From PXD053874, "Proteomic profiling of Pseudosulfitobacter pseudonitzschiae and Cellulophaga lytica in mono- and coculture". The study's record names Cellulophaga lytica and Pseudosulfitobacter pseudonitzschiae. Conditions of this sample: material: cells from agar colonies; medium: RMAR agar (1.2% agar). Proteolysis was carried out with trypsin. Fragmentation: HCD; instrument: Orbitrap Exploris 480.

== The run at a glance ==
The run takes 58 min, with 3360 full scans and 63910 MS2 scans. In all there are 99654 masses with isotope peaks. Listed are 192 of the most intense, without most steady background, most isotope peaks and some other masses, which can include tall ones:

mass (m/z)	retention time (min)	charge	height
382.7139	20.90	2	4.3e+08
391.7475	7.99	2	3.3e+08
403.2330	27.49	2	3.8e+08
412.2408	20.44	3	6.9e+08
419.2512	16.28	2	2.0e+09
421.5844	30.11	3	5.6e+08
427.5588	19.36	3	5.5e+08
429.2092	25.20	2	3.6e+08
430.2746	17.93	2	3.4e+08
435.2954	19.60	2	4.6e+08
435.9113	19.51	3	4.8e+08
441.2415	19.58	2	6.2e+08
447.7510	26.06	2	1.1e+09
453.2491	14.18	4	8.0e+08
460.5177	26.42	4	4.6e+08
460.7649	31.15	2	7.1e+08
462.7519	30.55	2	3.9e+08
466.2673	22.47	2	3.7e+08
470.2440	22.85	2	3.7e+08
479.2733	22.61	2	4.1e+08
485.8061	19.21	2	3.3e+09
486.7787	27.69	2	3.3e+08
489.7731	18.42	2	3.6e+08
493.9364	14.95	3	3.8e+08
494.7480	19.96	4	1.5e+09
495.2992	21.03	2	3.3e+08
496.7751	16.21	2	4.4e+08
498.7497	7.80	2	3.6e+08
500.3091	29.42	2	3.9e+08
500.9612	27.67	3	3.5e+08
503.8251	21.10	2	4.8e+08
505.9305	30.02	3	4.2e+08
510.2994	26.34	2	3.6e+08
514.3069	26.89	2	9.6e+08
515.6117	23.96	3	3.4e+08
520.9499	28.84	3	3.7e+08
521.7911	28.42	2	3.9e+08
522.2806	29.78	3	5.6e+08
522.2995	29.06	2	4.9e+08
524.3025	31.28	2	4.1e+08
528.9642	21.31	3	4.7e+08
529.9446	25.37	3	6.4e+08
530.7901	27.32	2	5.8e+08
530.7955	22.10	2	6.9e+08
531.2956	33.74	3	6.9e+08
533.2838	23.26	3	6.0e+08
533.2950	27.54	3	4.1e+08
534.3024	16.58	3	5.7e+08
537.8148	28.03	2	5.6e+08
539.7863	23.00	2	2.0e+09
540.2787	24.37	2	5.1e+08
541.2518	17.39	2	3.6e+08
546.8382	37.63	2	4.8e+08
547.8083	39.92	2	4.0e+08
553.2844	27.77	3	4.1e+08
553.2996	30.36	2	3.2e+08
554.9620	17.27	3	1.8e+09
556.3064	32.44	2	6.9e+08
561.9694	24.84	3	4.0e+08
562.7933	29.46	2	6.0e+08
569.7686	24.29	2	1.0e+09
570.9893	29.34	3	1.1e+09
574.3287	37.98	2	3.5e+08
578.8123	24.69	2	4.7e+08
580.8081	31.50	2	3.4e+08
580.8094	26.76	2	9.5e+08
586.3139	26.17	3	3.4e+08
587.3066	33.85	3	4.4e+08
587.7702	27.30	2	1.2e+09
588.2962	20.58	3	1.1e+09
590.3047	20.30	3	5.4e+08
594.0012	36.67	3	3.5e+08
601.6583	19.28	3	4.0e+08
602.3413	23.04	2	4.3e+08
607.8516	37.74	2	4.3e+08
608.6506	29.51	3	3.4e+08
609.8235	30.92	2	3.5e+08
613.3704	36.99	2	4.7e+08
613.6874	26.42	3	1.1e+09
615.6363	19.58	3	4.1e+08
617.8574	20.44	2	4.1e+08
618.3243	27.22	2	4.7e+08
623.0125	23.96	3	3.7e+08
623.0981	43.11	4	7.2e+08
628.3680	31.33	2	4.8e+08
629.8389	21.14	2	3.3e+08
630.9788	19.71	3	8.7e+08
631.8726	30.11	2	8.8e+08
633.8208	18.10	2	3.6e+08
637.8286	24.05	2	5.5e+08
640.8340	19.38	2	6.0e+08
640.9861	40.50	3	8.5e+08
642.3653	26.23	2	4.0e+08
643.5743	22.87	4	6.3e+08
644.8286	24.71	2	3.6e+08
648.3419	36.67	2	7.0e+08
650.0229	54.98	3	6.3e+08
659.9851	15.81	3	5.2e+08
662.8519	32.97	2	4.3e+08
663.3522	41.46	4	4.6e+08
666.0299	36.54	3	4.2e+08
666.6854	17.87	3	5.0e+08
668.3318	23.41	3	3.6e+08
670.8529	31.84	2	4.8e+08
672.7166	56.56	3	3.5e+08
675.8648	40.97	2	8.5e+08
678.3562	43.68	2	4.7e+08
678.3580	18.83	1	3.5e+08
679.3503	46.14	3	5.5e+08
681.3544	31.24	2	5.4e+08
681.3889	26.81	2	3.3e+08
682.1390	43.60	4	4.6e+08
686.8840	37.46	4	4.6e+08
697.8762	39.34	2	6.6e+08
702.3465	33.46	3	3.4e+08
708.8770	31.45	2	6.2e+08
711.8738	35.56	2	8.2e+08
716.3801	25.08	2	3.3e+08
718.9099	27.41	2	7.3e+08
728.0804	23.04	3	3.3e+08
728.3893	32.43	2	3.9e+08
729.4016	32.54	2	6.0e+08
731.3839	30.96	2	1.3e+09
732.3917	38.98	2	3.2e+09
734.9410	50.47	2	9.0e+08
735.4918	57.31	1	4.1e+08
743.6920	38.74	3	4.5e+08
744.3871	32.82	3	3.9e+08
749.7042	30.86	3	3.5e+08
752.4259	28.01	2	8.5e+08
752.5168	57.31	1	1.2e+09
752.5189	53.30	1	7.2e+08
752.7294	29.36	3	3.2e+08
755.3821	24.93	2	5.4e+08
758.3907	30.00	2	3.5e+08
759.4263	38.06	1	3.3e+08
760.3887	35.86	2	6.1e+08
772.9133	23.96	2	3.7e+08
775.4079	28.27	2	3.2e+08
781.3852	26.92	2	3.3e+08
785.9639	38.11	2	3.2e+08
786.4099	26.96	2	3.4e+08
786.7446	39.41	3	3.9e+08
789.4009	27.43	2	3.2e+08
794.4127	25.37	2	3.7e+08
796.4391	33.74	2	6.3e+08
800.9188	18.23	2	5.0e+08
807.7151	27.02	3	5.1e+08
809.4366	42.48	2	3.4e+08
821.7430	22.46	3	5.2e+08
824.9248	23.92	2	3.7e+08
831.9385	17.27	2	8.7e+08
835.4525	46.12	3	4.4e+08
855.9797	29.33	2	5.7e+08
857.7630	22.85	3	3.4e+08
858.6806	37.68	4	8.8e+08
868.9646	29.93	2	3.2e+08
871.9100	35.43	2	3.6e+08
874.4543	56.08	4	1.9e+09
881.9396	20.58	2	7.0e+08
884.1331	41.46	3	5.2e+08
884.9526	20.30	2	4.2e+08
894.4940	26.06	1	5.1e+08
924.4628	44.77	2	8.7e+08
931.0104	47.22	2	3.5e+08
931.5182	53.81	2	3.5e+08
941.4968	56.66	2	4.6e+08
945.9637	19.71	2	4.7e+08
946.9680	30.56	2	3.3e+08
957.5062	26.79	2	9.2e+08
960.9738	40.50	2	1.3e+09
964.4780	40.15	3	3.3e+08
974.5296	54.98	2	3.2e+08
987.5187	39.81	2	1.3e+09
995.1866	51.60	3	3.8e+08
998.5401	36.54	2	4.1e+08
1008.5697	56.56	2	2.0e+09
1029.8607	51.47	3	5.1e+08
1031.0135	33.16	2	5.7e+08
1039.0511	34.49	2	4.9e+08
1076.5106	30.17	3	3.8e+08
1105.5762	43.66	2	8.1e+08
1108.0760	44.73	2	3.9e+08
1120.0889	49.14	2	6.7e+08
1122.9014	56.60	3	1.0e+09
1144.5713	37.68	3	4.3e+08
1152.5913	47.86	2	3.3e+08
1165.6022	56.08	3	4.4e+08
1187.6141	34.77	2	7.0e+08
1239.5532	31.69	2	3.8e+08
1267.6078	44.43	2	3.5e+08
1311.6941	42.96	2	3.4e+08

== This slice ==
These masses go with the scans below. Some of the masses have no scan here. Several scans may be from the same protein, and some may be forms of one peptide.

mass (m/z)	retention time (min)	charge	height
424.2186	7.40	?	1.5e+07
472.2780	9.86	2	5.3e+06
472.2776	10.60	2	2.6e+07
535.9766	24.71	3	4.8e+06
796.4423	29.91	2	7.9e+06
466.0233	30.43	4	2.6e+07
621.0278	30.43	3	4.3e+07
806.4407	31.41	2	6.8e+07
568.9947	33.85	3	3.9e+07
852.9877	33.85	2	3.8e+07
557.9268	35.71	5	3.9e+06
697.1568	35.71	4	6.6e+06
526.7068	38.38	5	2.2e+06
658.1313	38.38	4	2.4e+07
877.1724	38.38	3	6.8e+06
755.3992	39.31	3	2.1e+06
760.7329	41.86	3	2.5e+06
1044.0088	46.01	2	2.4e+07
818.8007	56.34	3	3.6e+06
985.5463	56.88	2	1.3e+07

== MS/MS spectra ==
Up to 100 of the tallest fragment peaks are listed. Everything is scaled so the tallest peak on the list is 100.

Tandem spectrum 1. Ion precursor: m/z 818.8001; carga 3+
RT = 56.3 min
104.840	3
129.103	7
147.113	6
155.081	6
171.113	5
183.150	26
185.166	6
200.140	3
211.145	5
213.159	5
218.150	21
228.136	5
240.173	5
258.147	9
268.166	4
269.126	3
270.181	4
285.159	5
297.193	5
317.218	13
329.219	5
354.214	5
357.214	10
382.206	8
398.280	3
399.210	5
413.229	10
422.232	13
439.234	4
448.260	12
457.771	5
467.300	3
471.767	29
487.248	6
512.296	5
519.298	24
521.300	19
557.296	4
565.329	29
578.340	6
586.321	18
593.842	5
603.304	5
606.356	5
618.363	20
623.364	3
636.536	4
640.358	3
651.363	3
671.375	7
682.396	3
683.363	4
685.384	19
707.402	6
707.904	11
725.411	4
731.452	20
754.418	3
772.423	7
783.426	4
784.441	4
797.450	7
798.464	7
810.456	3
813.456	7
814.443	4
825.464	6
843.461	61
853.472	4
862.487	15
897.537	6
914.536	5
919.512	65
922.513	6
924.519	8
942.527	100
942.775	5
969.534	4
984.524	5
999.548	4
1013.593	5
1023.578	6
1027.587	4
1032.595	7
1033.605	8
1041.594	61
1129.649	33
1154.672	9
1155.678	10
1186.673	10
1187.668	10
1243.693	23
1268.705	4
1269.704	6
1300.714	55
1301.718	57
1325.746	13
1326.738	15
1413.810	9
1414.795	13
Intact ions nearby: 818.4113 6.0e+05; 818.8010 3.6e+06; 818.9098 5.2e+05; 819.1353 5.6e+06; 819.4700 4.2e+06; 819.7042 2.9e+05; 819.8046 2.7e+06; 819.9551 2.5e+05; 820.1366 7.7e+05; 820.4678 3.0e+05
Best match: SGLVKGETAVVLGGGPIGMLVAMVAK
ID confidence: 0.99
Alternatives: nothing close
Source protein: L-threonine 3-dehydrogenase (Celly_0408, F0RIB7)
Marked peaks:
| m/z | ion |
|---|---|
| 147.113 | y1 |
| 218.150 | y2 |
| 317.218 | y3 |
| 448.260 | y4 |
| 519.298 | y5 |
| 618.363 | y6 |
| 731.452 | y7 |
| 862.487 | y8 |
| 919.512 | y9 |
| 1032.595 | y10 |
| 1129.649 | y11 |
| 565.329 | y11^2+ |
| 1186.673 | y12 |
| 593.842 | y12^2+ |
| 1243.693 | y13 |
| 1300.714 | y14 |
| 1413.810 | y15 |
| 707.402 | y15^2+ |
| 1155.678 | y24^2+ |
| 258.147 | b3 |
| 357.214 | b4 |
| 671.375 | b7 |
| 772.423 | b8 |
| 843.461 | b9 |
| 422.232 | b9^2+ |
| 942.527 | b10 |
| 471.767 | b10^2+ |
| 1041.594 | b11 |
| 521.300 | b11^2+ |
| 1154.672 | b12 |
| 606.356 | b13^2+ |
| 1325.746 | b15 |
| 129.103 | y1-H2O |
| 200.140 | y2-H2O |
| 467.300 | b5-H2O |
| 754.418 | b8-H2O |
| 413.229 | b9-H2O^2+ |
| 924.519 | b10-H2O |
| 1023.578 | b11-H2O |
| 512.296 | b11-H2O^2+ |
| 853.472 | b19-H2O^2+ |
| 329.219 | a4 |
| 914.536 | a10 |
| 155.081 | int. GP |
| 171.113 | int. GL |
| 183.150 | int. PI-CO |
| 185.166 | int. LV-CO |
| 211.145 | int. PI |
| 213.159 | int. LV |
| 228.136 | int. LGG |
| 268.166 | int. GPI |
| 269.126 | int. GGGP |
| 270.181 | int. GLV |
| 399.210 | int. PIGM |
| 1033.605 | y10 isotope |
| 1187.668 | y12 isotope |
| 1301.718 | y14 isotope |
| 1326.738 | b15 isotope |

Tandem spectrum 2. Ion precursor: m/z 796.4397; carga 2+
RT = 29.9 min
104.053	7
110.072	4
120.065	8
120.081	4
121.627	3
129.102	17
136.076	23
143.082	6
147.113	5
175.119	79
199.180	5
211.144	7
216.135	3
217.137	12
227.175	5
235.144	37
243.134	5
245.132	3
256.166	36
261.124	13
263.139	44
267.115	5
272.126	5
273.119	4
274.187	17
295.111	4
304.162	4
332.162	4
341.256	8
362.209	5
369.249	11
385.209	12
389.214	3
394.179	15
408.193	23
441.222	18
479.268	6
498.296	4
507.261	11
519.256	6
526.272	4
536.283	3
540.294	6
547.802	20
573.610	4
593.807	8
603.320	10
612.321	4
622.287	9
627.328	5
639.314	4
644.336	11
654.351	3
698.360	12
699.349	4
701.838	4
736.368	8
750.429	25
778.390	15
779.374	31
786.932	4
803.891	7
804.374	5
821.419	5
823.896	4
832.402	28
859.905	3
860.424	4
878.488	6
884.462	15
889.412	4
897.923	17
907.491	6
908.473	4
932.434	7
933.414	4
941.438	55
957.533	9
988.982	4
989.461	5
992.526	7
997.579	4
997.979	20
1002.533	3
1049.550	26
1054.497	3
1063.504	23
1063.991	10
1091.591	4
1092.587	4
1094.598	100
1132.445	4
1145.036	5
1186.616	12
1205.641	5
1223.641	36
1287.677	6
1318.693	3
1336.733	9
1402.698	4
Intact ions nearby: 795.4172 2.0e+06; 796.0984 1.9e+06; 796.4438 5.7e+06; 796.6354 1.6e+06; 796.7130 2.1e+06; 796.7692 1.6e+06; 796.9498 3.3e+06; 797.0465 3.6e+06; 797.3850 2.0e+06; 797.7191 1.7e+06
Best match: AALIEPLSVATHDVR
ID confidence: 0.90
Alternatives: nothing close
Source protein: L-threonine 3-dehydrogenase (Celly_0408, F0RIB7)
Marked peaks:
| m/z | ion |
|---|---|
| 175.119 | y1 |
| 274.187 | y2 |
| 389.214 | y3 |
| 526.272 | y4 |
| 627.328 | y5 |
| 698.360 | y6 |
| 884.462 | y8 |
| 1094.598 | y10 |
| 547.802 | y10^2+ |
| 1223.641 | y11 |
| 612.321 | y11^2+ |
| 1336.733 | y12 |
| 143.082 | b2 |
| 256.166 | b3 |
| 369.249 | b4 |
| 498.296 | b5 |
| 1318.693 | b13 |
| 1205.641 | y11-H2O |
| 603.320 | y11-H2O^2+ |
| 341.256 | a4 |
| 110.072 | imm H |

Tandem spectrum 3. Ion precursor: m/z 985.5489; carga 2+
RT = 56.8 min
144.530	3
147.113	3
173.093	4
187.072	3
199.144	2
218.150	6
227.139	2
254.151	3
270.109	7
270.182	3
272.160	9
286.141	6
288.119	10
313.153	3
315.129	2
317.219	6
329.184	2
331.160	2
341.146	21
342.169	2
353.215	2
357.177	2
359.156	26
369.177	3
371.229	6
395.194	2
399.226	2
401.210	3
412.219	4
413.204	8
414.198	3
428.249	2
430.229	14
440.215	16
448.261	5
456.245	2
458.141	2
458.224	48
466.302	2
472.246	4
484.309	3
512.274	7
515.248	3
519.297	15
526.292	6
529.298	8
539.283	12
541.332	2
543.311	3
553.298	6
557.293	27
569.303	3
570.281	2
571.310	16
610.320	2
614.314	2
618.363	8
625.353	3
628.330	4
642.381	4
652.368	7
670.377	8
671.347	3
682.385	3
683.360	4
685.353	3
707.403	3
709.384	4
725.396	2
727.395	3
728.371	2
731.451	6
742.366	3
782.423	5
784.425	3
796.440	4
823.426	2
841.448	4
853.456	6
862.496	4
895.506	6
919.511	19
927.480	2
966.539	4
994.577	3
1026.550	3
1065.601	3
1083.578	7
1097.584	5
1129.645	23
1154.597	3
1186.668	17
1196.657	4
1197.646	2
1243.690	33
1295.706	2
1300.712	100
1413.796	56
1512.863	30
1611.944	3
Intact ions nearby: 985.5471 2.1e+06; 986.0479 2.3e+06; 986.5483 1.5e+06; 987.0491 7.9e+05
Against scan 1, the neutral mass is about 484.30 Da lighter. The peaks in common include that scan's y8, y9, y11, y12, y13, y14, y15 and y15^2+. Shifted by that mass: that scan's b8 to 288.119 (b3 here), b9 to 359.156 (b4 here), b10 to 458.224 (b5 here), b11 to 557.293 (b6 here), b12 to 670.377 (b7 here).
Best match: GETAVVLGGGPIGMLVAMVAK
ID confidence: 0.99
Alternatives: nothing close
Source protein: L-threonine 3-dehydrogenase (Celly_0408, F0RIB7)
Marked peaks:
| m/z | ion |
|---|---|
| 147.113 | y1 |
| 218.150 | y2 |
| 317.219 | y3 |
| 448.261 | y4 |
| 519.297 | y5 |
| 618.363 | y6 |
| 731.451 | y7 |
| 862.496 | y8 |
| 919.511 | y9 |
| 1129.645 | y11 |
| 1186.668 | y12 |
| 1243.690 | y13 |
| 1300.712 | y14 |
| 1413.796 | y15 |
| 707.403 | y15^2+ |
| 1512.863 | y16 |
| 1611.944 | y17 |
| 187.072 | b2 |
| 288.119 | b3 |
| 359.156 | b4 |
| 458.224 | b5 |
| 557.293 | b6 |
| 670.377 | b7 |
| 727.395 | b8 |
| 784.425 | b9 |
| 841.448 | b10 |
| 270.109 | b3-H2O |
| 341.146 | b4-H2O |
| 440.215 | b5-H2O |
| 539.283 | b6-H2O |
| 652.368 | b7-H2O |
| 709.384 | b8-H2O |
| 823.426 | b10-H2O |
| 331.160 | a4 |
| 430.229 | a5 |
| 529.298 | a6 |
| 642.381 | a7 |
| 173.093 | int. TA |
| 199.144 | int. VV |
| 254.151 | int. TAV-H2O |
| 270.182 | int. AVV |
| 272.160 | int. TAV |
| 371.229 | int. TAVV |

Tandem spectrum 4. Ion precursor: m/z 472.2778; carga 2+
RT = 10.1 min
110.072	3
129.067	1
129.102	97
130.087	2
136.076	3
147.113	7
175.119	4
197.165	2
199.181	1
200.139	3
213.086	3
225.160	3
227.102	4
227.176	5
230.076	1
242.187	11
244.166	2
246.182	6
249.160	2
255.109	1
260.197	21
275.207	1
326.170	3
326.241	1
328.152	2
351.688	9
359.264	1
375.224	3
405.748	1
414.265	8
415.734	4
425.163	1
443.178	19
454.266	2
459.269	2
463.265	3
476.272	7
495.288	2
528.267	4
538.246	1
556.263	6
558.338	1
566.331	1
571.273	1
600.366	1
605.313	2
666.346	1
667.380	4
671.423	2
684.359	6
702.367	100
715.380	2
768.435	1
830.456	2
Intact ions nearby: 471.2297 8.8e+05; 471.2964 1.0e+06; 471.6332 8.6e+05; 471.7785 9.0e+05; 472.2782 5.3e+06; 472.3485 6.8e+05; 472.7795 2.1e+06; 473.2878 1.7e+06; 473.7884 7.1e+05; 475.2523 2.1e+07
Best match: LKPETDLK
ID confidence: 0.99
Alternatives: nothing close
Source protein: L-threonine 3-dehydrogenase (Celly_0408, F0RIB7)
Marked peaks:
| m/z | ion |
|---|---|
| 147.113 | y1 |
| 260.197 | y2 |
| 375.224 | y3 |
| 476.272 | y4 |
| 605.313 | y5 |
| 702.367 | y6 |
| 351.688 | y6^2+ |
| 830.456 | y7 |
| 415.734 | y7^2+ |
| 242.187 | b2 |
| 684.359 | b6 |
| 129.102 | y1-H2O |
| 130.087 | y1-NH3 |
| 225.160 | b2-NH3 |
| 666.346 | b6-H2O |
| 227.102 | int. PE |
| 328.152 | int. PET |
| 443.178 | int. PETD |
| 556.263 | int. PETDL |

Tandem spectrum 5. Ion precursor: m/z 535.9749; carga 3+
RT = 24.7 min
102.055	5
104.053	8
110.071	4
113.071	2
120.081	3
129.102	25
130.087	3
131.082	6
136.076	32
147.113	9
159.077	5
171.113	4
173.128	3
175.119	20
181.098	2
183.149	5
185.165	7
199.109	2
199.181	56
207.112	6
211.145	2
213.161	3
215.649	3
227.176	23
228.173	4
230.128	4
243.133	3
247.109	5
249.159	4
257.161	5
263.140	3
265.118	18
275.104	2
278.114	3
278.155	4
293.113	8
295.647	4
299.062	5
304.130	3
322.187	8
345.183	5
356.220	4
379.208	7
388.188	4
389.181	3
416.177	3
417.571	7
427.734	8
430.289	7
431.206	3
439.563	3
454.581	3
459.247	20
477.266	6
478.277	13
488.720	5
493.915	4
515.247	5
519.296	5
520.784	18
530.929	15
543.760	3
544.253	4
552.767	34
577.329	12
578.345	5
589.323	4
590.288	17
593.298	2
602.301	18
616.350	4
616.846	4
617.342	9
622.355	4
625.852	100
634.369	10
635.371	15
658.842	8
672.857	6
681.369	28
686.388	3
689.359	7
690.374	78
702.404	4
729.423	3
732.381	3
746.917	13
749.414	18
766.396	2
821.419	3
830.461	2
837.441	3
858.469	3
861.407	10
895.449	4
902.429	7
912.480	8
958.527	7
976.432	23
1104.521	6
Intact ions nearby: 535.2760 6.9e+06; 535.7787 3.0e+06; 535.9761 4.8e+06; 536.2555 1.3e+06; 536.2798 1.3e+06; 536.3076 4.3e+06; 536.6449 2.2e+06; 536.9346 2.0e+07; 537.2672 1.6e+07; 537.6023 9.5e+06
Best match: LIEPLSVATHDVRR
ID confidence: 0.99
Alternatives: nothing close
Source protein: L-threonine 3-dehydrogenase (Celly_0408, F0RIB7)
Marked peaks:
| m/z | ion |
|---|---|
| 175.119 | y1 |
| 430.289 | y3 |
| 215.649 | y3^2+ |
| 427.734 | y7^2+ |
| 477.266 | y8^2+ |
| 520.784 | y9^2+ |
| 577.329 | y10^2+ |
| 625.852 | y11^2+ |
| 417.571 | y11^3+ |
| 690.374 | y12^2+ |
| 746.917 | y13^2+ |
| 227.176 | b2 |
| 356.220 | b3 |
| 766.396 | y6-NH3 |
| 837.441 | y7-NH3 |
| 616.846 | y11-H2O^2+ |
| 617.342 | y11-NH3^2+ |
| 681.369 | y12-H2O^2+ |
| 635.371 | b6-H2O |
| 199.181 | a2 |
| 171.113 | int. VA |
| 183.149 | int. PL-CO |
| 211.145 | int. PL |
| 243.133 | int. IE |
| 102.055 | imm E |
| 110.071 | imm H |

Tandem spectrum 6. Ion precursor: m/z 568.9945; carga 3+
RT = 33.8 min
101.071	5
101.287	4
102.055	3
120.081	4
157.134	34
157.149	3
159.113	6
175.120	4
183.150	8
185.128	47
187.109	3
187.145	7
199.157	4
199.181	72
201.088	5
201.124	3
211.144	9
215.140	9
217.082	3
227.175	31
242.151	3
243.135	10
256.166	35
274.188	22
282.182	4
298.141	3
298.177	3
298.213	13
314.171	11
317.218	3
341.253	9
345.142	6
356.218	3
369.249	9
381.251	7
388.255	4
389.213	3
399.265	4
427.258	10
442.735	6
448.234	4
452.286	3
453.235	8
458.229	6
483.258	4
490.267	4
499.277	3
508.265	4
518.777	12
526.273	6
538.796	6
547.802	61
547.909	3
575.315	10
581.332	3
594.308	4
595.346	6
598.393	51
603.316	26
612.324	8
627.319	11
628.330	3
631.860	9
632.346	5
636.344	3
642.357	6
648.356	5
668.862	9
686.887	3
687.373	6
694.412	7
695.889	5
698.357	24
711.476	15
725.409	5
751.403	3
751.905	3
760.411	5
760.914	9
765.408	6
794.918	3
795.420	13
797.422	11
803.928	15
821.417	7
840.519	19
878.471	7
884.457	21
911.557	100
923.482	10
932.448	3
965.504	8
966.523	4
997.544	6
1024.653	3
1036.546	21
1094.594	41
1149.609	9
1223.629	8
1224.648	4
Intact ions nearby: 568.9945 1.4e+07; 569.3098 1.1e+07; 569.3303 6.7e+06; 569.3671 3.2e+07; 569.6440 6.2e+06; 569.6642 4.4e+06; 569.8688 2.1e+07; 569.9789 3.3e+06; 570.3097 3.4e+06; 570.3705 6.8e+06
Compared with scan 2, the neutral mass is about 113.10 Da heavier. Recurring here: scan 2's y4, y5, y6, y8, y10, y10^2+, y11 and y11^2+.
Best match: LAALIEPLSVATHDVR
ID confidence: 0.99
Alternatives: nothing close
Source protein: L-threonine 3-dehydrogenase (Celly_0408, F0RIB7)
Marked peaks:
| m/z | ion |
|---|---|
| 175.120 | y1 |
| 274.188 | y2 |
| 389.213 | y3 |
| 526.273 | y4 |
| 627.319 | y5 |
| 698.357 | y6 |
| 797.422 | y7 |
| 884.457 | y8 |
| 442.735 | y8^2+ |
| 997.544 | y9 |
| 499.277 | y9^2+ |
| 1094.594 | y10 |
| 547.802 | y10^2+ |
| 1223.629 | y11 |
| 612.324 | y11^2+ |
| 668.862 | y12^2+ |
| 725.409 | y13^2+ |
| 760.914 | y14^2+ |
| 185.128 | b2 |
| 256.166 | b3 |
| 369.249 | b4 |
| 508.265 | y4-H2O |
| 490.267 | y9-H2O^2+ |
| 538.796 | y10-H2O^2+ |
| 603.316 | y11-H2O^2+ |
| 157.134 | a2 |
| 341.253 | a4 |
| 298.177 | int. PLS |
| 356.218 | int. LIE |
| 102.055 | imm E |
Likely also present: LIAEIPLAVAK, charge 2, m/z 569.37; its peaks: b2 227.175, b3 298.213, y3 317.218, y4 388.255, b4 427.258, y6 598.393, y7 711.476, y8 840.519, y9 911.557

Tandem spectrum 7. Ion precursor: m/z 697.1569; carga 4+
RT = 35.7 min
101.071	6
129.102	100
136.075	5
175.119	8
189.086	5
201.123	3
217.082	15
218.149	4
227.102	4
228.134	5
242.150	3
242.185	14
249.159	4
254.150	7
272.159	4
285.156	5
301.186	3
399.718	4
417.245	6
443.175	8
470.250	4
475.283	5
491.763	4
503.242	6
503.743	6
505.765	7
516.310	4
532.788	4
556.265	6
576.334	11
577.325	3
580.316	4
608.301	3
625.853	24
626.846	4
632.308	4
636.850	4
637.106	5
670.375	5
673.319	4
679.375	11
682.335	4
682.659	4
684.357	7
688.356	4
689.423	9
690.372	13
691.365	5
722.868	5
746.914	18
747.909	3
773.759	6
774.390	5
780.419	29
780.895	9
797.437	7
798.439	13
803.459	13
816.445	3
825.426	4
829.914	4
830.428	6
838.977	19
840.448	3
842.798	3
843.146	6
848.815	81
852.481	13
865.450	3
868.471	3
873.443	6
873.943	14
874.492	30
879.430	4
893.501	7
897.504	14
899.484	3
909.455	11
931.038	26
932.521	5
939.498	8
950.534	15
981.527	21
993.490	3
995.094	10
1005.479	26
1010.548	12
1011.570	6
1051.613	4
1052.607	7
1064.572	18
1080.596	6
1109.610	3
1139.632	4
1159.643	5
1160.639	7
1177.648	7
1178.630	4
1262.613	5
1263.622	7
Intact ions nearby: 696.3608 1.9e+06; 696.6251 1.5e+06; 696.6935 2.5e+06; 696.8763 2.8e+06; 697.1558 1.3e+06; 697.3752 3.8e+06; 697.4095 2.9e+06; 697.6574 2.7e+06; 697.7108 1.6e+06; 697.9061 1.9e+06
Compared with scan 5, the neutral mass is about 1179.70 Da heavier. Shared peaks include scan 5's y1, y10^2+, y11^2+, y12^2+ and y13^2+.
Best match: LKPETDLKLAALIEPLSVATHDVRR
ID confidence: 0.99
Alternatives: nothing close
Source protein: L-threonine 3-dehydrogenase (Celly_0408, F0RIB7)
Marked peaks:
| m/z | ion |
|---|---|
| 175.119 | y1 |
| 577.325 | y10^2+ |
| 625.853 | y11^2+ |
| 690.372 | y12^2+ |
| 746.914 | y13^2+ |
| 803.459 | y14^2+ |
| 838.977 | y15^2+ |
| 874.492 | y16^2+ |
| 931.038 | y17^2+ |
| 995.094 | y18^2+ |
| 1051.613 | y19^2+ |
| 1159.643 | y21^2+ |
| 816.445 | y22^3+ |
| 848.815 | y23^3+ |
| 242.185 | b2 |
| 684.357 | b6 |
| 797.437 | b7 |
| 1052.607 | b20^2+ |
| 780.419 | b7-NH3 |
| 254.150 | int. VAT-H2O |
| 272.159 | int. VAT |
| 443.175 | int. PETD |
| 556.265 | int. PETDL |
Likely also present: KVEELAQVLQVNGISAVPYHAGFDAK, charge 4, m/z 696.63; its peaks: y2 218.149, y6 608.301, b6 670.375, b7 798.439, b8 897.504, y9 1005.479, y12 1262.613

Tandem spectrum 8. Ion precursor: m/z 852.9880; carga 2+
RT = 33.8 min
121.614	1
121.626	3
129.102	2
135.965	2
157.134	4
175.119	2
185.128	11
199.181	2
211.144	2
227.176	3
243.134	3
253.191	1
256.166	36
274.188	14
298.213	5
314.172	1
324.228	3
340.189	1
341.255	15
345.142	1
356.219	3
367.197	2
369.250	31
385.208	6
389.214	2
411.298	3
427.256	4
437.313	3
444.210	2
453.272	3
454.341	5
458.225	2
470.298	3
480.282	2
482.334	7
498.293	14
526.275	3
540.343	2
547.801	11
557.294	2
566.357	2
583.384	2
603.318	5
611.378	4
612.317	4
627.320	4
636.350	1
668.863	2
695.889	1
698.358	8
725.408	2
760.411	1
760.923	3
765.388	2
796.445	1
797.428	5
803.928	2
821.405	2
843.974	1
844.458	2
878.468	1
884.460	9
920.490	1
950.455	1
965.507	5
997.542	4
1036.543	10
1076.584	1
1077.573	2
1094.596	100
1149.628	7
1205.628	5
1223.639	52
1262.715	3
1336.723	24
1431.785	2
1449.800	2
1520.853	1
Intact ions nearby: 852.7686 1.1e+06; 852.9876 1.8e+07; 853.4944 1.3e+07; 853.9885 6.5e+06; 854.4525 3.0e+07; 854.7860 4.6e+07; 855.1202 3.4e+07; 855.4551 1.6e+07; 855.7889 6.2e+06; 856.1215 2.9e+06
Same neutral mass as scan 6, at another charge and at about the same time. Recurring here: that scan's y9, y10, y10^2+, y11, y11^2+, y12^2+, y13^2+ and y14^2+.
Best match: LAALIEPLSVATHDVR
ID confidence: 0.99
Alternatives: nothing close
Source protein: L-threonine 3-dehydrogenase (Celly_0408, F0RIB7)
Marked peaks:
| m/z | ion |
|---|---|
| 175.119 | y1 |
| 274.188 | y2 |
| 389.214 | y3 |
| 526.275 | y4 |
| 627.320 | y5 |
| 698.358 | y6 |
| 797.428 | y7 |
| 884.460 | y8 |
| 997.542 | y9 |
| 1094.596 | y10 |
| 547.801 | y10^2+ |
| 1223.639 | y11 |
| 612.317 | y11^2+ |
| 1336.723 | y12 |
| 668.863 | y12^2+ |
| 1449.800 | y13 |
| 725.408 | y13^2+ |
| 1520.853 | y14 |
| 760.923 | y14^2+ |
| 796.445 | y15^2+ |
| 185.128 | b2 |
| 256.166 | b3 |
| 369.250 | b4 |
| 482.334 | b5 |
| 611.378 | b6 |
| 1431.785 | b14 |
| 1076.584 | y10-H2O |
| 1077.573 | y10-NH3 |
| 1205.628 | y11-H2O |
| 603.318 | y11-H2O^2+ |
| 157.134 | a2 |
| 341.255 | a4 |
| 454.341 | a5 |
| 583.384 | a6 |
| 843.974 | p-H2O^2+ |
| 199.181 | int. LI-CO |
| 211.144 | int. PL |
| 227.176 | int. LI |
| 243.134 | int. IE |
| 298.213 | int. ALI |
| 340.189 | int. IEP |
| 356.219 | int. LIE |
| 427.256 | int. ALIE |
| 453.272 | int. LIEP |

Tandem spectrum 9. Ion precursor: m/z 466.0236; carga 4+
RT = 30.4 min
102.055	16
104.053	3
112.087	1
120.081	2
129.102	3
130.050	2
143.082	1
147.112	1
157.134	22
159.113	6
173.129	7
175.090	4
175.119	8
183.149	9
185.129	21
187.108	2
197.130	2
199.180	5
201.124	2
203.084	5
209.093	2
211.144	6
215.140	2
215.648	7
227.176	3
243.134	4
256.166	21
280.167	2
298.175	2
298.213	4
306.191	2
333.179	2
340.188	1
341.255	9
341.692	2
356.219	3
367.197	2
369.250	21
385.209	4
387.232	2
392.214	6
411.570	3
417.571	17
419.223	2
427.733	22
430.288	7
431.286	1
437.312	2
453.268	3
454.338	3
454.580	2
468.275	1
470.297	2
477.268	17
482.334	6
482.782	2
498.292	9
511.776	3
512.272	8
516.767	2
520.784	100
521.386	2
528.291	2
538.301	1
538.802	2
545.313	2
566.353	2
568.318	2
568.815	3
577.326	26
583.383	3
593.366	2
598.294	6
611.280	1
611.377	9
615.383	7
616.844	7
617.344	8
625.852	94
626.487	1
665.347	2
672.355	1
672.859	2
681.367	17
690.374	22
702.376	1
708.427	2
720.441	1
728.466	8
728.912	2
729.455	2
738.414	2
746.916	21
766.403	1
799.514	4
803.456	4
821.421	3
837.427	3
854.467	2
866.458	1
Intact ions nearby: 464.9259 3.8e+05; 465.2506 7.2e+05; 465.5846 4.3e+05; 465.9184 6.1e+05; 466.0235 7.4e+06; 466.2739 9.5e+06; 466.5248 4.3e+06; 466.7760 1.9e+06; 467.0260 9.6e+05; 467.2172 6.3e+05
Against scan 6, this peptide measures about 156.10 Da heavier. Recurring here: scan 6's b2, b3, b4 and y1. Moved by the same mass, divided by the ion's charge: that scan's y2 to 430.288 (y3 here), y3 to 545.313 (y4 here), y6 to 854.467 (y7 here), y8^2+ to 520.784 (y9^2+ here), y9^2+ to 577.326 (y10^2+ here).
Best match: LAALIEPLSVATHDVRR
ID confidence: 0.99
Alternatives: nothing close
Source protein: L-threonine 3-dehydrogenase (Celly_0408, F0RIB7)
Marked peaks:
| m/z | ion |
|---|---|
| 175.119 | y1 |
| 430.288 | y3 |
| 215.648 | y3^2+ |
| 545.313 | y4 |
| 341.692 | y5^2+ |
| 392.214 | y6^2+ |
| 854.467 | y7 |
| 427.733 | y7^2+ |
| 477.268 | y8^2+ |
| 520.784 | y9^2+ |
| 577.326 | y10^2+ |
| 625.852 | y11^2+ |
| 417.571 | y11^3+ |
| 690.374 | y12^2+ |
| 746.916 | y13^2+ |
| 803.456 | y14^2+ |
| 185.129 | b2 |
| 256.166 | b3 |
| 369.250 | b4 |
| 482.334 | b5 |
| 611.377 | b6 |
| 708.427 | b7 |
| 528.291 | y4-NH3 |
| 665.347 | y5-NH3 |
| 333.179 | y5-NH3^2+ |
| 766.403 | y6-NH3 |
| 837.427 | y7-NH3 |
| 419.223 | y7-NH3^2+ |
| 511.776 | y9-H2O^2+ |
| 512.272 | y9-NH3^2+ |
| 568.318 | y10-H2O^2+ |
| 568.815 | y10-NH3^2+ |
| 616.844 | y11-H2O^2+ |
| 617.344 | y11-NH3^2+ |
| 681.367 | y12-H2O^2+ |
| 593.366 | b6-H2O |
| 157.134 | a2 |
| 341.255 | a4 |
| 454.338 | a5 |
| 583.383 | a6 |
| 143.082 | int. AA |
| 159.113 | int. SV-CO |
| 173.129 | int. LS-CO |
| 183.149 | int. PL-CO |
| 187.108 | int. SV |
| 199.180 | int. LI-CO |
| 201.124 | int. LS |
| 211.144 | int. PL |
| 215.140 | int. IE-CO |
| 227.176 | int. LI |
| 243.134 | int. IE |
| 280.167 | int. PLS-H2O |
| 298.175 | int. PLS |
| 298.213 | int. ALI |
| 340.188 | int. IEP |
| 356.219 | int. LIE |
| 453.268 | int. LIEP |
| 102.055 | imm E |
| 112.087 | imm R-NH3 |

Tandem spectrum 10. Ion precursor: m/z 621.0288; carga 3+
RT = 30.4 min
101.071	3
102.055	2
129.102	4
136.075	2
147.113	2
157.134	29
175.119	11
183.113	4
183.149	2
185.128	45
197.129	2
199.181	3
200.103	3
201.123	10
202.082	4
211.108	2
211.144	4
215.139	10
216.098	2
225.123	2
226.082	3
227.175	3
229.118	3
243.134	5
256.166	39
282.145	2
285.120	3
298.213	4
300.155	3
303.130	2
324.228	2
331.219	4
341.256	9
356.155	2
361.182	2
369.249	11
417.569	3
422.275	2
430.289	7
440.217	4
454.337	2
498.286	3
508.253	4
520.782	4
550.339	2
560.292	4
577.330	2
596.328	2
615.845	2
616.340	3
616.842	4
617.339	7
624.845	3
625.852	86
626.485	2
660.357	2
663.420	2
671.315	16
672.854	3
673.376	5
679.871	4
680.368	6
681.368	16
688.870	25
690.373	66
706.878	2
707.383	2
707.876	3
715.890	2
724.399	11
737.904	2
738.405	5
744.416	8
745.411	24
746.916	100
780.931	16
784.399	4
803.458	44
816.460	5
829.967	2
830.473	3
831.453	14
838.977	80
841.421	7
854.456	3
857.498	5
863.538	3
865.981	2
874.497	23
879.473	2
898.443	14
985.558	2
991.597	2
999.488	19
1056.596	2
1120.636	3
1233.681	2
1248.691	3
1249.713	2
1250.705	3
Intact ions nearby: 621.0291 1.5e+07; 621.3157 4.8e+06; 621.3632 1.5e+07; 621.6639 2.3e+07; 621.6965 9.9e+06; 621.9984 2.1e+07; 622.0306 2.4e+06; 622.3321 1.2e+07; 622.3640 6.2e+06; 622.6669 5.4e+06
The same neutral mass as scan 9, at another charge and at about the same time. Recurring here: scan 9's y3, y7, y9^2+, y10^2+, y11^2+, y12^2+, y13^2+ and y14^2+.
Best match: LAALIEPLSVATHDVRR
ID confidence: 0.99
Alternatives: nothing close
Source protein: L-threonine 3-dehydrogenase (Celly_0408, F0RIB7)
Marked peaks:
| m/z | ion |
|---|---|
| 175.119 | y1 |
| 331.219 | y2 |
| 430.289 | y3 |
| 854.456 | y7 |
| 520.782 | y9^2+ |
| 577.330 | y10^2+ |
| 1250.705 | y11 |
| 625.852 | y11^2+ |
| 690.373 | y12^2+ |
| 746.916 | y13^2+ |
| 803.458 | y14^2+ |
| 838.977 | y15^2+ |
| 874.497 | y16^2+ |
| 185.128 | b2 |
| 256.166 | b3 |
| 369.249 | b4 |
| 1233.681 | y11-NH3 |
| 616.842 | y11-H2O^2+ |
| 617.339 | y11-NH3^2+ |
| 681.368 | y12-H2O^2+ |
| 737.904 | y13-H2O^2+ |
| 738.405 | y13-NH3^2+ |
| 829.967 | y15-H2O^2+ |
| 865.981 | y16-NH3^2+ |
| 157.134 | a2 |
| 341.256 | a4 |
| 183.113 | int. LS-H2O |
| 183.149 | int. PL-CO |
| 199.181 | int. LI-CO |
| 201.123 | int. LS |
| 211.144 | int. PL |
| 215.139 | int. IE-CO |
| 225.123 | int. IE-H2O |
| 227.175 | int. LI |
| 243.134 | int. IE |
| 298.213 | int. ALI |
| 102.055 | imm E |

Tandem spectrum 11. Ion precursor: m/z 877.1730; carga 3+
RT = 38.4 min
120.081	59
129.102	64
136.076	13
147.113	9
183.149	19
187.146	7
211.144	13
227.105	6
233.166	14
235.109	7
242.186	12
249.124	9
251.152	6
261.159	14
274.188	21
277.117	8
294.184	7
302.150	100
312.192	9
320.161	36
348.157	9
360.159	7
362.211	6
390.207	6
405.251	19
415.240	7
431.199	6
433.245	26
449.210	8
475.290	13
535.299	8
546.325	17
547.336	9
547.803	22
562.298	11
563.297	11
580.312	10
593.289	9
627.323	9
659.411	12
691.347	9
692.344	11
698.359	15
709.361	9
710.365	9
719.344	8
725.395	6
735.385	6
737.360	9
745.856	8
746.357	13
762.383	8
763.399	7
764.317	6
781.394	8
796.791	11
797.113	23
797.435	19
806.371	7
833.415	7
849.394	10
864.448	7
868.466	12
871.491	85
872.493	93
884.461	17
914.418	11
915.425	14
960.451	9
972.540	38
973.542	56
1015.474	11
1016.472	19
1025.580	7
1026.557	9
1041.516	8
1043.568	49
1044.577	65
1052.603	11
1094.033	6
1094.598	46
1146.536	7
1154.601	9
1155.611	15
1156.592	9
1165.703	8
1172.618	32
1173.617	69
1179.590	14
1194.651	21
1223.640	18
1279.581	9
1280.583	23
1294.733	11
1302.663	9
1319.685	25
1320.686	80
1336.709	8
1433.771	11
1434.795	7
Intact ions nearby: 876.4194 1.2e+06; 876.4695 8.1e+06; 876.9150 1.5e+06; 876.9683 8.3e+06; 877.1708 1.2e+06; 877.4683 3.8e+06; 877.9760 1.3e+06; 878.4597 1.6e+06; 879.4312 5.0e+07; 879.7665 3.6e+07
Relative to scan 7, the neutral mass is about 156.10 Da lighter. Shared peaks include scan 7's b2, b7 and b20^2+. Moved by the same mass, divided by the ion's charge: scan 7's y11^2+ to 547.803 (y10^2+ here).
Best match: LKPETDLKLAALIEPLSVATHDVR
ID confidence: 0.90
Alternatives: nothing close
Source protein: L-threonine 3-dehydrogenase (Celly_0408, F0RIB7)
Marked peaks:
| m/z | ion |
|---|---|
| 274.188 | y2 |
| 627.323 | y5 |
| 698.359 | y6 |
| 884.461 | y8 |
| 1094.598 | y10 |
| 547.803 | y10^2+ |
| 1223.640 | y11 |
| 1336.709 | y12 |
| 1194.651 | y22^2+ |
| 242.186 | b2 |
| 797.435 | b7 |
| 1052.603 | b20^2+ |
| 390.207 | y7-H2O^2+ |
| 1319.685 | y12-NH3 |
| 546.325 | b10-H2O^2+ |
| 871.491 | p-NH3^3+ |
Likely also present: ATFLFEATPDIATQVK, charge 2, m/z 876.47; its peaks: y1 147.113, b3 320.161, b4 433.245, y4 475.290, b5 580.312, y6 659.411, b6 709.361, y9 972.540, y10 1043.568, y11 1172.618

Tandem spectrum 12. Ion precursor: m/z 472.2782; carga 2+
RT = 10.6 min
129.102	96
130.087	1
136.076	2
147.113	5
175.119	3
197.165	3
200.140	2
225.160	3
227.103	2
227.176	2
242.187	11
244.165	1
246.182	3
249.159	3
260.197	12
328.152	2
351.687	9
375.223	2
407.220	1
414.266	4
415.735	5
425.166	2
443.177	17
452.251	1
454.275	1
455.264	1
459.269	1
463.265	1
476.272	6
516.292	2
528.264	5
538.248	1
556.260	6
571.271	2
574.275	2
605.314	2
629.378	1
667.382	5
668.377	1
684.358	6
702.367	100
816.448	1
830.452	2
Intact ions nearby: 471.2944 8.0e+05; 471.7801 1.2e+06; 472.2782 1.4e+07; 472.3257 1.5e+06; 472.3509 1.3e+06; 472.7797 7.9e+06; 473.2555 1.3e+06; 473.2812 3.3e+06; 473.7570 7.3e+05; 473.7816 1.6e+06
The same precursor as scan 4. The peaks in common include scan 4's y1, y2, y3, y4, y5, y6, y6^2+ and y7^2+.
Best match: LKPETDLK
ID confidence: 0.99
Alternatives: nothing close
Source protein: L-threonine 3-dehydrogenase (Celly_0408, F0RIB7)
Marked peaks:
| m/z | ion |
|---|---|
| 147.113 | y1 |
| 260.197 | y2 |
| 375.223 | y3 |
| 476.272 | y4 |
| 605.314 | y5 |
| 702.367 | y6 |
| 351.687 | y6^2+ |
| 415.735 | y7^2+ |
| 242.187 | b2 |
| 684.358 | b6 |
| 129.102 | y1-H2O |
| 130.087 | y1-NH3 |
| 407.220 | y7-NH3^2+ |
| 225.160 | b2-NH3 |
| 227.103 | int. PE |
| 328.152 | int. PET |
| 443.177 | int. PETD |
| 556.260 | int. PETDL |

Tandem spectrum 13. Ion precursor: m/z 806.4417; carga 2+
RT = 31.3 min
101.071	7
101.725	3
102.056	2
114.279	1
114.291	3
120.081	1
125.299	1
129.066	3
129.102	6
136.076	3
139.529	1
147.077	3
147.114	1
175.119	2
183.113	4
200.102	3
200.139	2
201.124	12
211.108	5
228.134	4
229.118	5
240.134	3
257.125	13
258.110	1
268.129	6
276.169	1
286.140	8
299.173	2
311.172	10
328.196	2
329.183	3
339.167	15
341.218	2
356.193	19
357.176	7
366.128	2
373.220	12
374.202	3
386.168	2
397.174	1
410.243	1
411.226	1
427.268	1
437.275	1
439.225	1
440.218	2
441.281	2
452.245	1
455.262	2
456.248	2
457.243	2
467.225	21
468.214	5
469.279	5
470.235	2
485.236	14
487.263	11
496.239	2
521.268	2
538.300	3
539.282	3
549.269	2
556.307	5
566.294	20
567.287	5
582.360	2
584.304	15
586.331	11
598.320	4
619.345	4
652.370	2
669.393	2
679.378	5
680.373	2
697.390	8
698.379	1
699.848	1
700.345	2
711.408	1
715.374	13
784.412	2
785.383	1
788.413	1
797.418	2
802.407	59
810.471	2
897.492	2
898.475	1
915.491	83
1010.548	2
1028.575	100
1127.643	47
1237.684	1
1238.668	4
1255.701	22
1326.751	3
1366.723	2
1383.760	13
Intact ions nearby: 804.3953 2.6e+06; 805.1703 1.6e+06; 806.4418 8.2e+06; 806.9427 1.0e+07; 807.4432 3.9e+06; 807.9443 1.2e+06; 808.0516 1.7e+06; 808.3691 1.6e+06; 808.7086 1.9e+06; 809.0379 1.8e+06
Best match: EVGAQVIISEVNPTR
ID confidence: 0.99
Alternatives: nothing close
Source protein: L-threonine 3-dehydrogenase (Celly_0408, F0RIB7)
Marked peaks:
| m/z | ion |
|---|---|
| 175.119 | y1 |
| 276.169 | y2 |
| 373.220 | y3 |
| 487.263 | y4 |
| 586.331 | y5 |
| 715.374 | y6 |
| 802.407 | y7 |
| 915.491 | y8 |
| 1028.575 | y9 |
| 1127.643 | y10 |
| 1255.701 | y11 |
| 1383.760 | y13 |
| 229.118 | b2 |
| 286.140 | b3 |
| 357.176 | b4 |
| 485.236 | b5 |
| 584.304 | b6 |
| 697.390 | b7 |
| 810.471 | b8 |
| 356.193 | y3-NH3 |
| 470.235 | y4-NH3 |
| 785.383 | y7-NH3 |
| 1237.684 | y11-H2O |
| 1238.668 | y11-NH3 |
| 619.345 | y11-H2O^2+ |
| 1366.723 | y13-NH3 |
| 211.108 | b2-H2O |
| 268.129 | b3-H2O |
| 339.167 | b4-H2O |
| 467.225 | b5-H2O |
| 468.214 | b5-NH3 |
| 566.294 | b6-H2O |
| 679.378 | b7-H2O |
| 102.056 | a1 |
| 201.124 | a2 |
| 329.183 | a4 |
| 457.243 | a5 |
| 556.307 | a6 |
| 669.393 | a7 |
| 129.066 | int. GA |
| 200.102 | int. AQ |
| 200.139 | int. QV-CO |
| 228.134 | int. QV |
| 257.125 | int. GAQ |
| 299.173 | int. AQV |
| 311.172 | int. VNP |
| 341.218 | int. QVI |
| 101.071 | imm Q |

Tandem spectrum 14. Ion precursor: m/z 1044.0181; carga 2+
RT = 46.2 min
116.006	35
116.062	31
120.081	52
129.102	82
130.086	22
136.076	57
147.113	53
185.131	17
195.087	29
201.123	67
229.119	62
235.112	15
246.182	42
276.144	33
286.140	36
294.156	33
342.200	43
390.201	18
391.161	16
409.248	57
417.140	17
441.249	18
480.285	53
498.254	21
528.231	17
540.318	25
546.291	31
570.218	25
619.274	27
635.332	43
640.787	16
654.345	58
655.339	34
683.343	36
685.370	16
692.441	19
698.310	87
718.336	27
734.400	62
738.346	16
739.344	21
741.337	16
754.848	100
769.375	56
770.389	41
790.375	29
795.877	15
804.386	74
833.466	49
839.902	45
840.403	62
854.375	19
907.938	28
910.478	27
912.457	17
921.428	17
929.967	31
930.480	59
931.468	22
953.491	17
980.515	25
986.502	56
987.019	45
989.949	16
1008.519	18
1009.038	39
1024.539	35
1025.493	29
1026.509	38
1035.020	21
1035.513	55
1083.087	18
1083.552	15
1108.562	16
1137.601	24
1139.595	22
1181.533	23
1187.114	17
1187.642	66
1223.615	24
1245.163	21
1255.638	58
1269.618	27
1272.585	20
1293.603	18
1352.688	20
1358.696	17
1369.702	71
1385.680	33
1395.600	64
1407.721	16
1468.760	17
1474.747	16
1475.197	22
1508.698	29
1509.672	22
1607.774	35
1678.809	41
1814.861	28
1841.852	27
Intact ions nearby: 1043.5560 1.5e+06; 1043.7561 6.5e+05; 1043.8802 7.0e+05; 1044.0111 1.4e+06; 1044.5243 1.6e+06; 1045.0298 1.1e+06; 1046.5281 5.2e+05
Best match: DLGFDAVNPTEVDLVAYVK and a sodium ion in place of a proton (+21.982 Da), position not fixed by the fragments
ID confidence: 0.90
Alternatives: nothing close
Source protein: L-threonine 3-dehydrogenase (Celly_0408, F0RIB7)
Marked peaks:
| m/z | ion |
|---|---|
| 147.113 | y1 |
| 246.182 | y2 |
| 409.248 | y3 |
| 480.285 | y4 |
| 692.441 | y6 |
| 1255.638 | y11 |
| 1369.702 | y12 |
| 1468.760 | y13 |
| 929.967 | y17^2+ |
| 986.502 | y18^2+ |
| 229.119 | b2 |
| 286.140 | b3 |
| 619.274 | b6 |
| 718.336 | b7 |
| 1395.600 | b13 |
| 1508.698 | b14 |
| 1607.774 | b15 |
| 1678.809 | b16 |
| 1841.852 | b17 |
| 129.102 | y1-H2O |
| 130.086 | y1-NH3 |
| 1352.688 | y12-NH3 |
| 201.123 | a2 |
| 1035.020 | p-H2O^2+ |
| 1035.513 | p-NH3^2+ |
| 391.161 | int. GFDA |
| 120.081 | imm F |
| 136.076 | imm Y |

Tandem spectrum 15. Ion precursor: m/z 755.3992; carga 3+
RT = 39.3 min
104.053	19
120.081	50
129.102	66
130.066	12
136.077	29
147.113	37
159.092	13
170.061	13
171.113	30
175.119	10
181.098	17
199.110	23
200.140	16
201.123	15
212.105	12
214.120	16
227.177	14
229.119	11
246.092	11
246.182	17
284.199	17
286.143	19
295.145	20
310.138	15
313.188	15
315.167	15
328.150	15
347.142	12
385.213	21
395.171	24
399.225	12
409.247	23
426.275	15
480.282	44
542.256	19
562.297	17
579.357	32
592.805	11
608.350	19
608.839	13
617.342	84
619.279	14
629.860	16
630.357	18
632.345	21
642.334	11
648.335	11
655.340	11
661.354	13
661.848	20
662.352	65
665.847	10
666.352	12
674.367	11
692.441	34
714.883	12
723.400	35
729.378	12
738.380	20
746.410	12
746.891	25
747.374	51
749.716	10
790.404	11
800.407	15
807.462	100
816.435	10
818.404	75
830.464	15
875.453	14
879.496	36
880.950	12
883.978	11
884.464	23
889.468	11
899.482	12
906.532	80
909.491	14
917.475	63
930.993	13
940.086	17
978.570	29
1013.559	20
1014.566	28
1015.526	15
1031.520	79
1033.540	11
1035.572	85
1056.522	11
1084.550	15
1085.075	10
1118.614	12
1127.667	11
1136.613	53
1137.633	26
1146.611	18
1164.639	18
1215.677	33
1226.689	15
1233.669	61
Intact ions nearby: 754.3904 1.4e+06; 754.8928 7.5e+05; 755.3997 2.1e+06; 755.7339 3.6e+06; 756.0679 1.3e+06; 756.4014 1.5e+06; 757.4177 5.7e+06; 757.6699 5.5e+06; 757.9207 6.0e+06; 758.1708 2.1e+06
Relative to scan 14, this peptide measures about 177.15 Da heavier. Shared peaks include scan 14's y1, y2, y3, y4 and y6.
Best match: AKDLGFDAVNPTEVDLVAYVK
ID confidence: 0.99
Alternatives: nothing close
Source protein: L-threonine 3-dehydrogenase (Celly_0408, F0RIB7)
Marked peaks:
| m/z | ion |
|---|---|
| 147.113 | y1 |
| 246.182 | y2 |
| 409.247 | y3 |
| 480.282 | y4 |
| 579.357 | y5 |
| 692.441 | y6 |
| 807.462 | y7 |
| 906.532 | y8 |
| 1035.572 | y9 |
| 1136.613 | y10 |
| 1233.669 | y11 |
| 617.342 | y11^2+ |
| 674.367 | y12^2+ |
| 200.140 | b2 |
| 315.167 | b3 |
| 632.345 | b6 |
| 747.374 | b7 |
| 818.404 | b8 |
| 917.475 | b9 |
| 1031.520 | b10 |
| 729.378 | b14^2+ |
| 129.102 | y1-H2O |
| 1118.614 | y10-H2O |
| 1215.677 | y11-H2O |
| 665.847 | y12-NH3^2+ |
| 714.883 | y13-H2O^2+ |
| 800.407 | b8-H2O |
| 749.716 | p-NH3^3+ |
| 171.113 | int. LG |
| 181.098 | int. PT-H2O |
| 199.110 | int. PT |
| 201.123 | int. DL-CO |
| 212.105 | int. NP |
| 214.120 | int. VN |
| 229.119 | int. DL |
| 284.199 | int. LVA |
| 286.143 | int. DLG |
| 310.138 | int. PTE-H2O |
| 328.150 | int. PTE |
| 399.225 | int. DLVA |
| 120.081 | imm F |
| 136.077 | imm Y |
| 666.352 | y12-NH3^2+ isotope |

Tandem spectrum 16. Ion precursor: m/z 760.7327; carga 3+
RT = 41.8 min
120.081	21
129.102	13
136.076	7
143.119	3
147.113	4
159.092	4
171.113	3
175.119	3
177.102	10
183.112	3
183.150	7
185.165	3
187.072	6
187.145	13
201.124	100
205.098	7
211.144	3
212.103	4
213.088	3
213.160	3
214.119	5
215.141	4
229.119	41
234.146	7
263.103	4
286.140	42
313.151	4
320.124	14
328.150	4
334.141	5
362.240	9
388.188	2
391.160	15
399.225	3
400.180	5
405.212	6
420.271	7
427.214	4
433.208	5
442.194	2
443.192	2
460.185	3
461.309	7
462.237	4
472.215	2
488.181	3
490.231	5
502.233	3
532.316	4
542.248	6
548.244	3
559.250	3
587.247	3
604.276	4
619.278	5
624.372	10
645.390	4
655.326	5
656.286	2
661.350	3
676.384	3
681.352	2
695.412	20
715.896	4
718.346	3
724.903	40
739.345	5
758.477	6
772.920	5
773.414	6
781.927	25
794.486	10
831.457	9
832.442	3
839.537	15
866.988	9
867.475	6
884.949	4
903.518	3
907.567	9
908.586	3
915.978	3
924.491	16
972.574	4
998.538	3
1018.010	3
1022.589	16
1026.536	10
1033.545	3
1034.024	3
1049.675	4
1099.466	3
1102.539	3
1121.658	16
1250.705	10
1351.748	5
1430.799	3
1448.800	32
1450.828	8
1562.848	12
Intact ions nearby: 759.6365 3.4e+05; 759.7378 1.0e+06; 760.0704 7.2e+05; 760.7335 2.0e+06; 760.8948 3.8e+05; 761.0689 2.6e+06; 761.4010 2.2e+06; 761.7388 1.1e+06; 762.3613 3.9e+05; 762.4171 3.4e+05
Against scan 14, this peptide measures about 193.15 Da heavier. The peaks in common include that scan's b2, b3, b6, b7 and y1. Shifted by that mass, divided by the ion's charge: scan 14's y11 to 1448.800 (y13 here), y12 to 1562.848 (y14 here), y17^2+ to 1026.536 (y19^2+ here).
Best match: DLGFDAVNPTEVDLVAYVKSK
ID confidence: 0.99
Alternatives: nothing close
Source protein: L-threonine 3-dehydrogenase (Celly_0408, F0RIB7)
Marked peaks:
| m/z | ion |
|---|---|
| 147.113 | y1 |
| 234.146 | y2 |
| 362.240 | y3 |
| 461.309 | y4 |
| 624.372 | y5 |
| 695.412 | y6 |
| 794.486 | y7 |
| 907.567 | y8 |
| 1022.589 | y9 |
| 1121.658 | y10 |
| 1250.705 | y11 |
| 1351.748 | y12 |
| 676.384 | y12^2+ |
| 1448.800 | y13 |
| 724.903 | y13^2+ |
| 1562.848 | y14 |
| 781.927 | y14^2+ |
| 831.457 | y15^2+ |
| 866.988 | y16^2+ |
| 924.491 | y17^2+ |
| 1026.536 | y19^2+ |
| 229.119 | b2 |
| 286.140 | b3 |
| 433.208 | b4 |
| 548.244 | b5 |
| 619.278 | b6 |
| 718.346 | b7 |
| 129.102 | y1-H2O |
| 1430.799 | y13-H2O |
| 715.896 | y13-H2O^2+ |
| 772.920 | y14-H2O^2+ |
| 773.414 | y14-NH3^2+ |
| 915.978 | y17-NH3^2+ |
| 1018.010 | y19-NH3^2+ |
| 201.124 | a2 |
| 405.212 | a4 |
| 143.119 | int. LG-CO |
| 171.113 | int. LG |
| 177.102 | int. GF-CO |
| 185.165 | int. LV-CO |
| 187.072 | int. DA |
| 205.098 | int. GF |
| 212.103 | int. NP |
| 213.160 | int. LV |
| 214.119 | int. VN |
| 263.103 | int. FD |
| 313.151 | int. NPT |
| 320.124 | int. GFD |
| 328.150 | int. PTE |
| 334.141 | int. FDA |
| 391.160 | int. GFDA |
| 399.225 | int. DLVA |
| 442.194 | int. NPTE |
| 542.248 | int. PTEVD |
| 120.081 | imm F |
| 136.076 | imm Y |

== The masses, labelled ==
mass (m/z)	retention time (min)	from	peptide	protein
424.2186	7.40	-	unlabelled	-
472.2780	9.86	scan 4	LKPETDLK	L-threonine 3-dehydrogenase (F0RIB7)
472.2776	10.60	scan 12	LKPETDLK	L-threonine 3-dehydrogenase (F0RIB7)
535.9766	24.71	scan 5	LIEPLSVATHDVRR	L-threonine 3-dehydrogenase (F0RIB7)
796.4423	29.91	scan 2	AALIEPLSVATHDVR	L-threonine 3-dehydrogenase (F0RIB7)
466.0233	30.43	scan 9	LAALIEPLSVATHDVRR	L-threonine 3-dehydrogenase (F0RIB7)
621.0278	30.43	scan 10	LAALIEPLSVATHDVRR	L-threonine 3-dehydrogenase (F0RIB7)
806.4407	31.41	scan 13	EVGAQVIISEVNPTR	L-threonine 3-dehydrogenase (F0RIB7)
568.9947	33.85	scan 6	LAALIEPLSVATHDVR	L-threonine 3-dehydrogenase (F0RIB7)
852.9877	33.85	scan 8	LAALIEPLSVATHDVR	L-threonine 3-dehydrogenase (F0RIB7)
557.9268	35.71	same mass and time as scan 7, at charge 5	LKPETDLKLAALIEPLSVATHDVRR	L-threonine 3-dehydrogenase (F0RIB7)
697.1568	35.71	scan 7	LKPETDLKLAALIEPLSVATHDVRR	L-threonine 3-dehydrogenase (F0RIB7)
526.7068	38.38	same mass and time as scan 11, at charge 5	LKPETDLKLAALIEPLSVATHDVR	L-threonine 3-dehydrogenase (F0RIB7)
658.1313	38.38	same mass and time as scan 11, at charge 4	LKPETDLKLAALIEPLSVATHDVR	L-threonine 3-dehydrogenase (F0RIB7)
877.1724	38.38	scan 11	LKPETDLKLAALIEPLSVATHDVR	L-threonine 3-dehydrogenase (F0RIB7)
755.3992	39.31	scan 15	AKDLGFDAVNPTEVDLVAYVK	L-threonine 3-dehydrogenase (F0RIB7)
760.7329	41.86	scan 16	DLGFDAVNPTEVDLVAYVKSK	L-threonine 3-dehydrogenase (F0RIB7)
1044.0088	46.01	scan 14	DLGFDAVNPTEVDLVAYVK plus a sodium ion in place of a proton (+21.982 Da), site not determined	L-threonine 3-dehydrogenase (F0RIB7)
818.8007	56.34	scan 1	SGLVKGETAVVLGGGPIGMLVAMVAK	L-threonine 3-dehydrogenase (F0RIB7)
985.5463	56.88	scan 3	GETAVVLGGGPIGMLVAMVAK	L-threonine 3-dehydrogenase (F0RIB7)

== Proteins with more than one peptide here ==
- Scans 1, 2, 3, 4, 5, 6, 7, 8, 9, 10, 11, 12, 13, 14, 15 and 16: 13 peptides of L-threonine 3-dehydrogenase (Celly_0408, F0RIB7). These scans cover residues 131-196 and 200-222 of its 338 residues.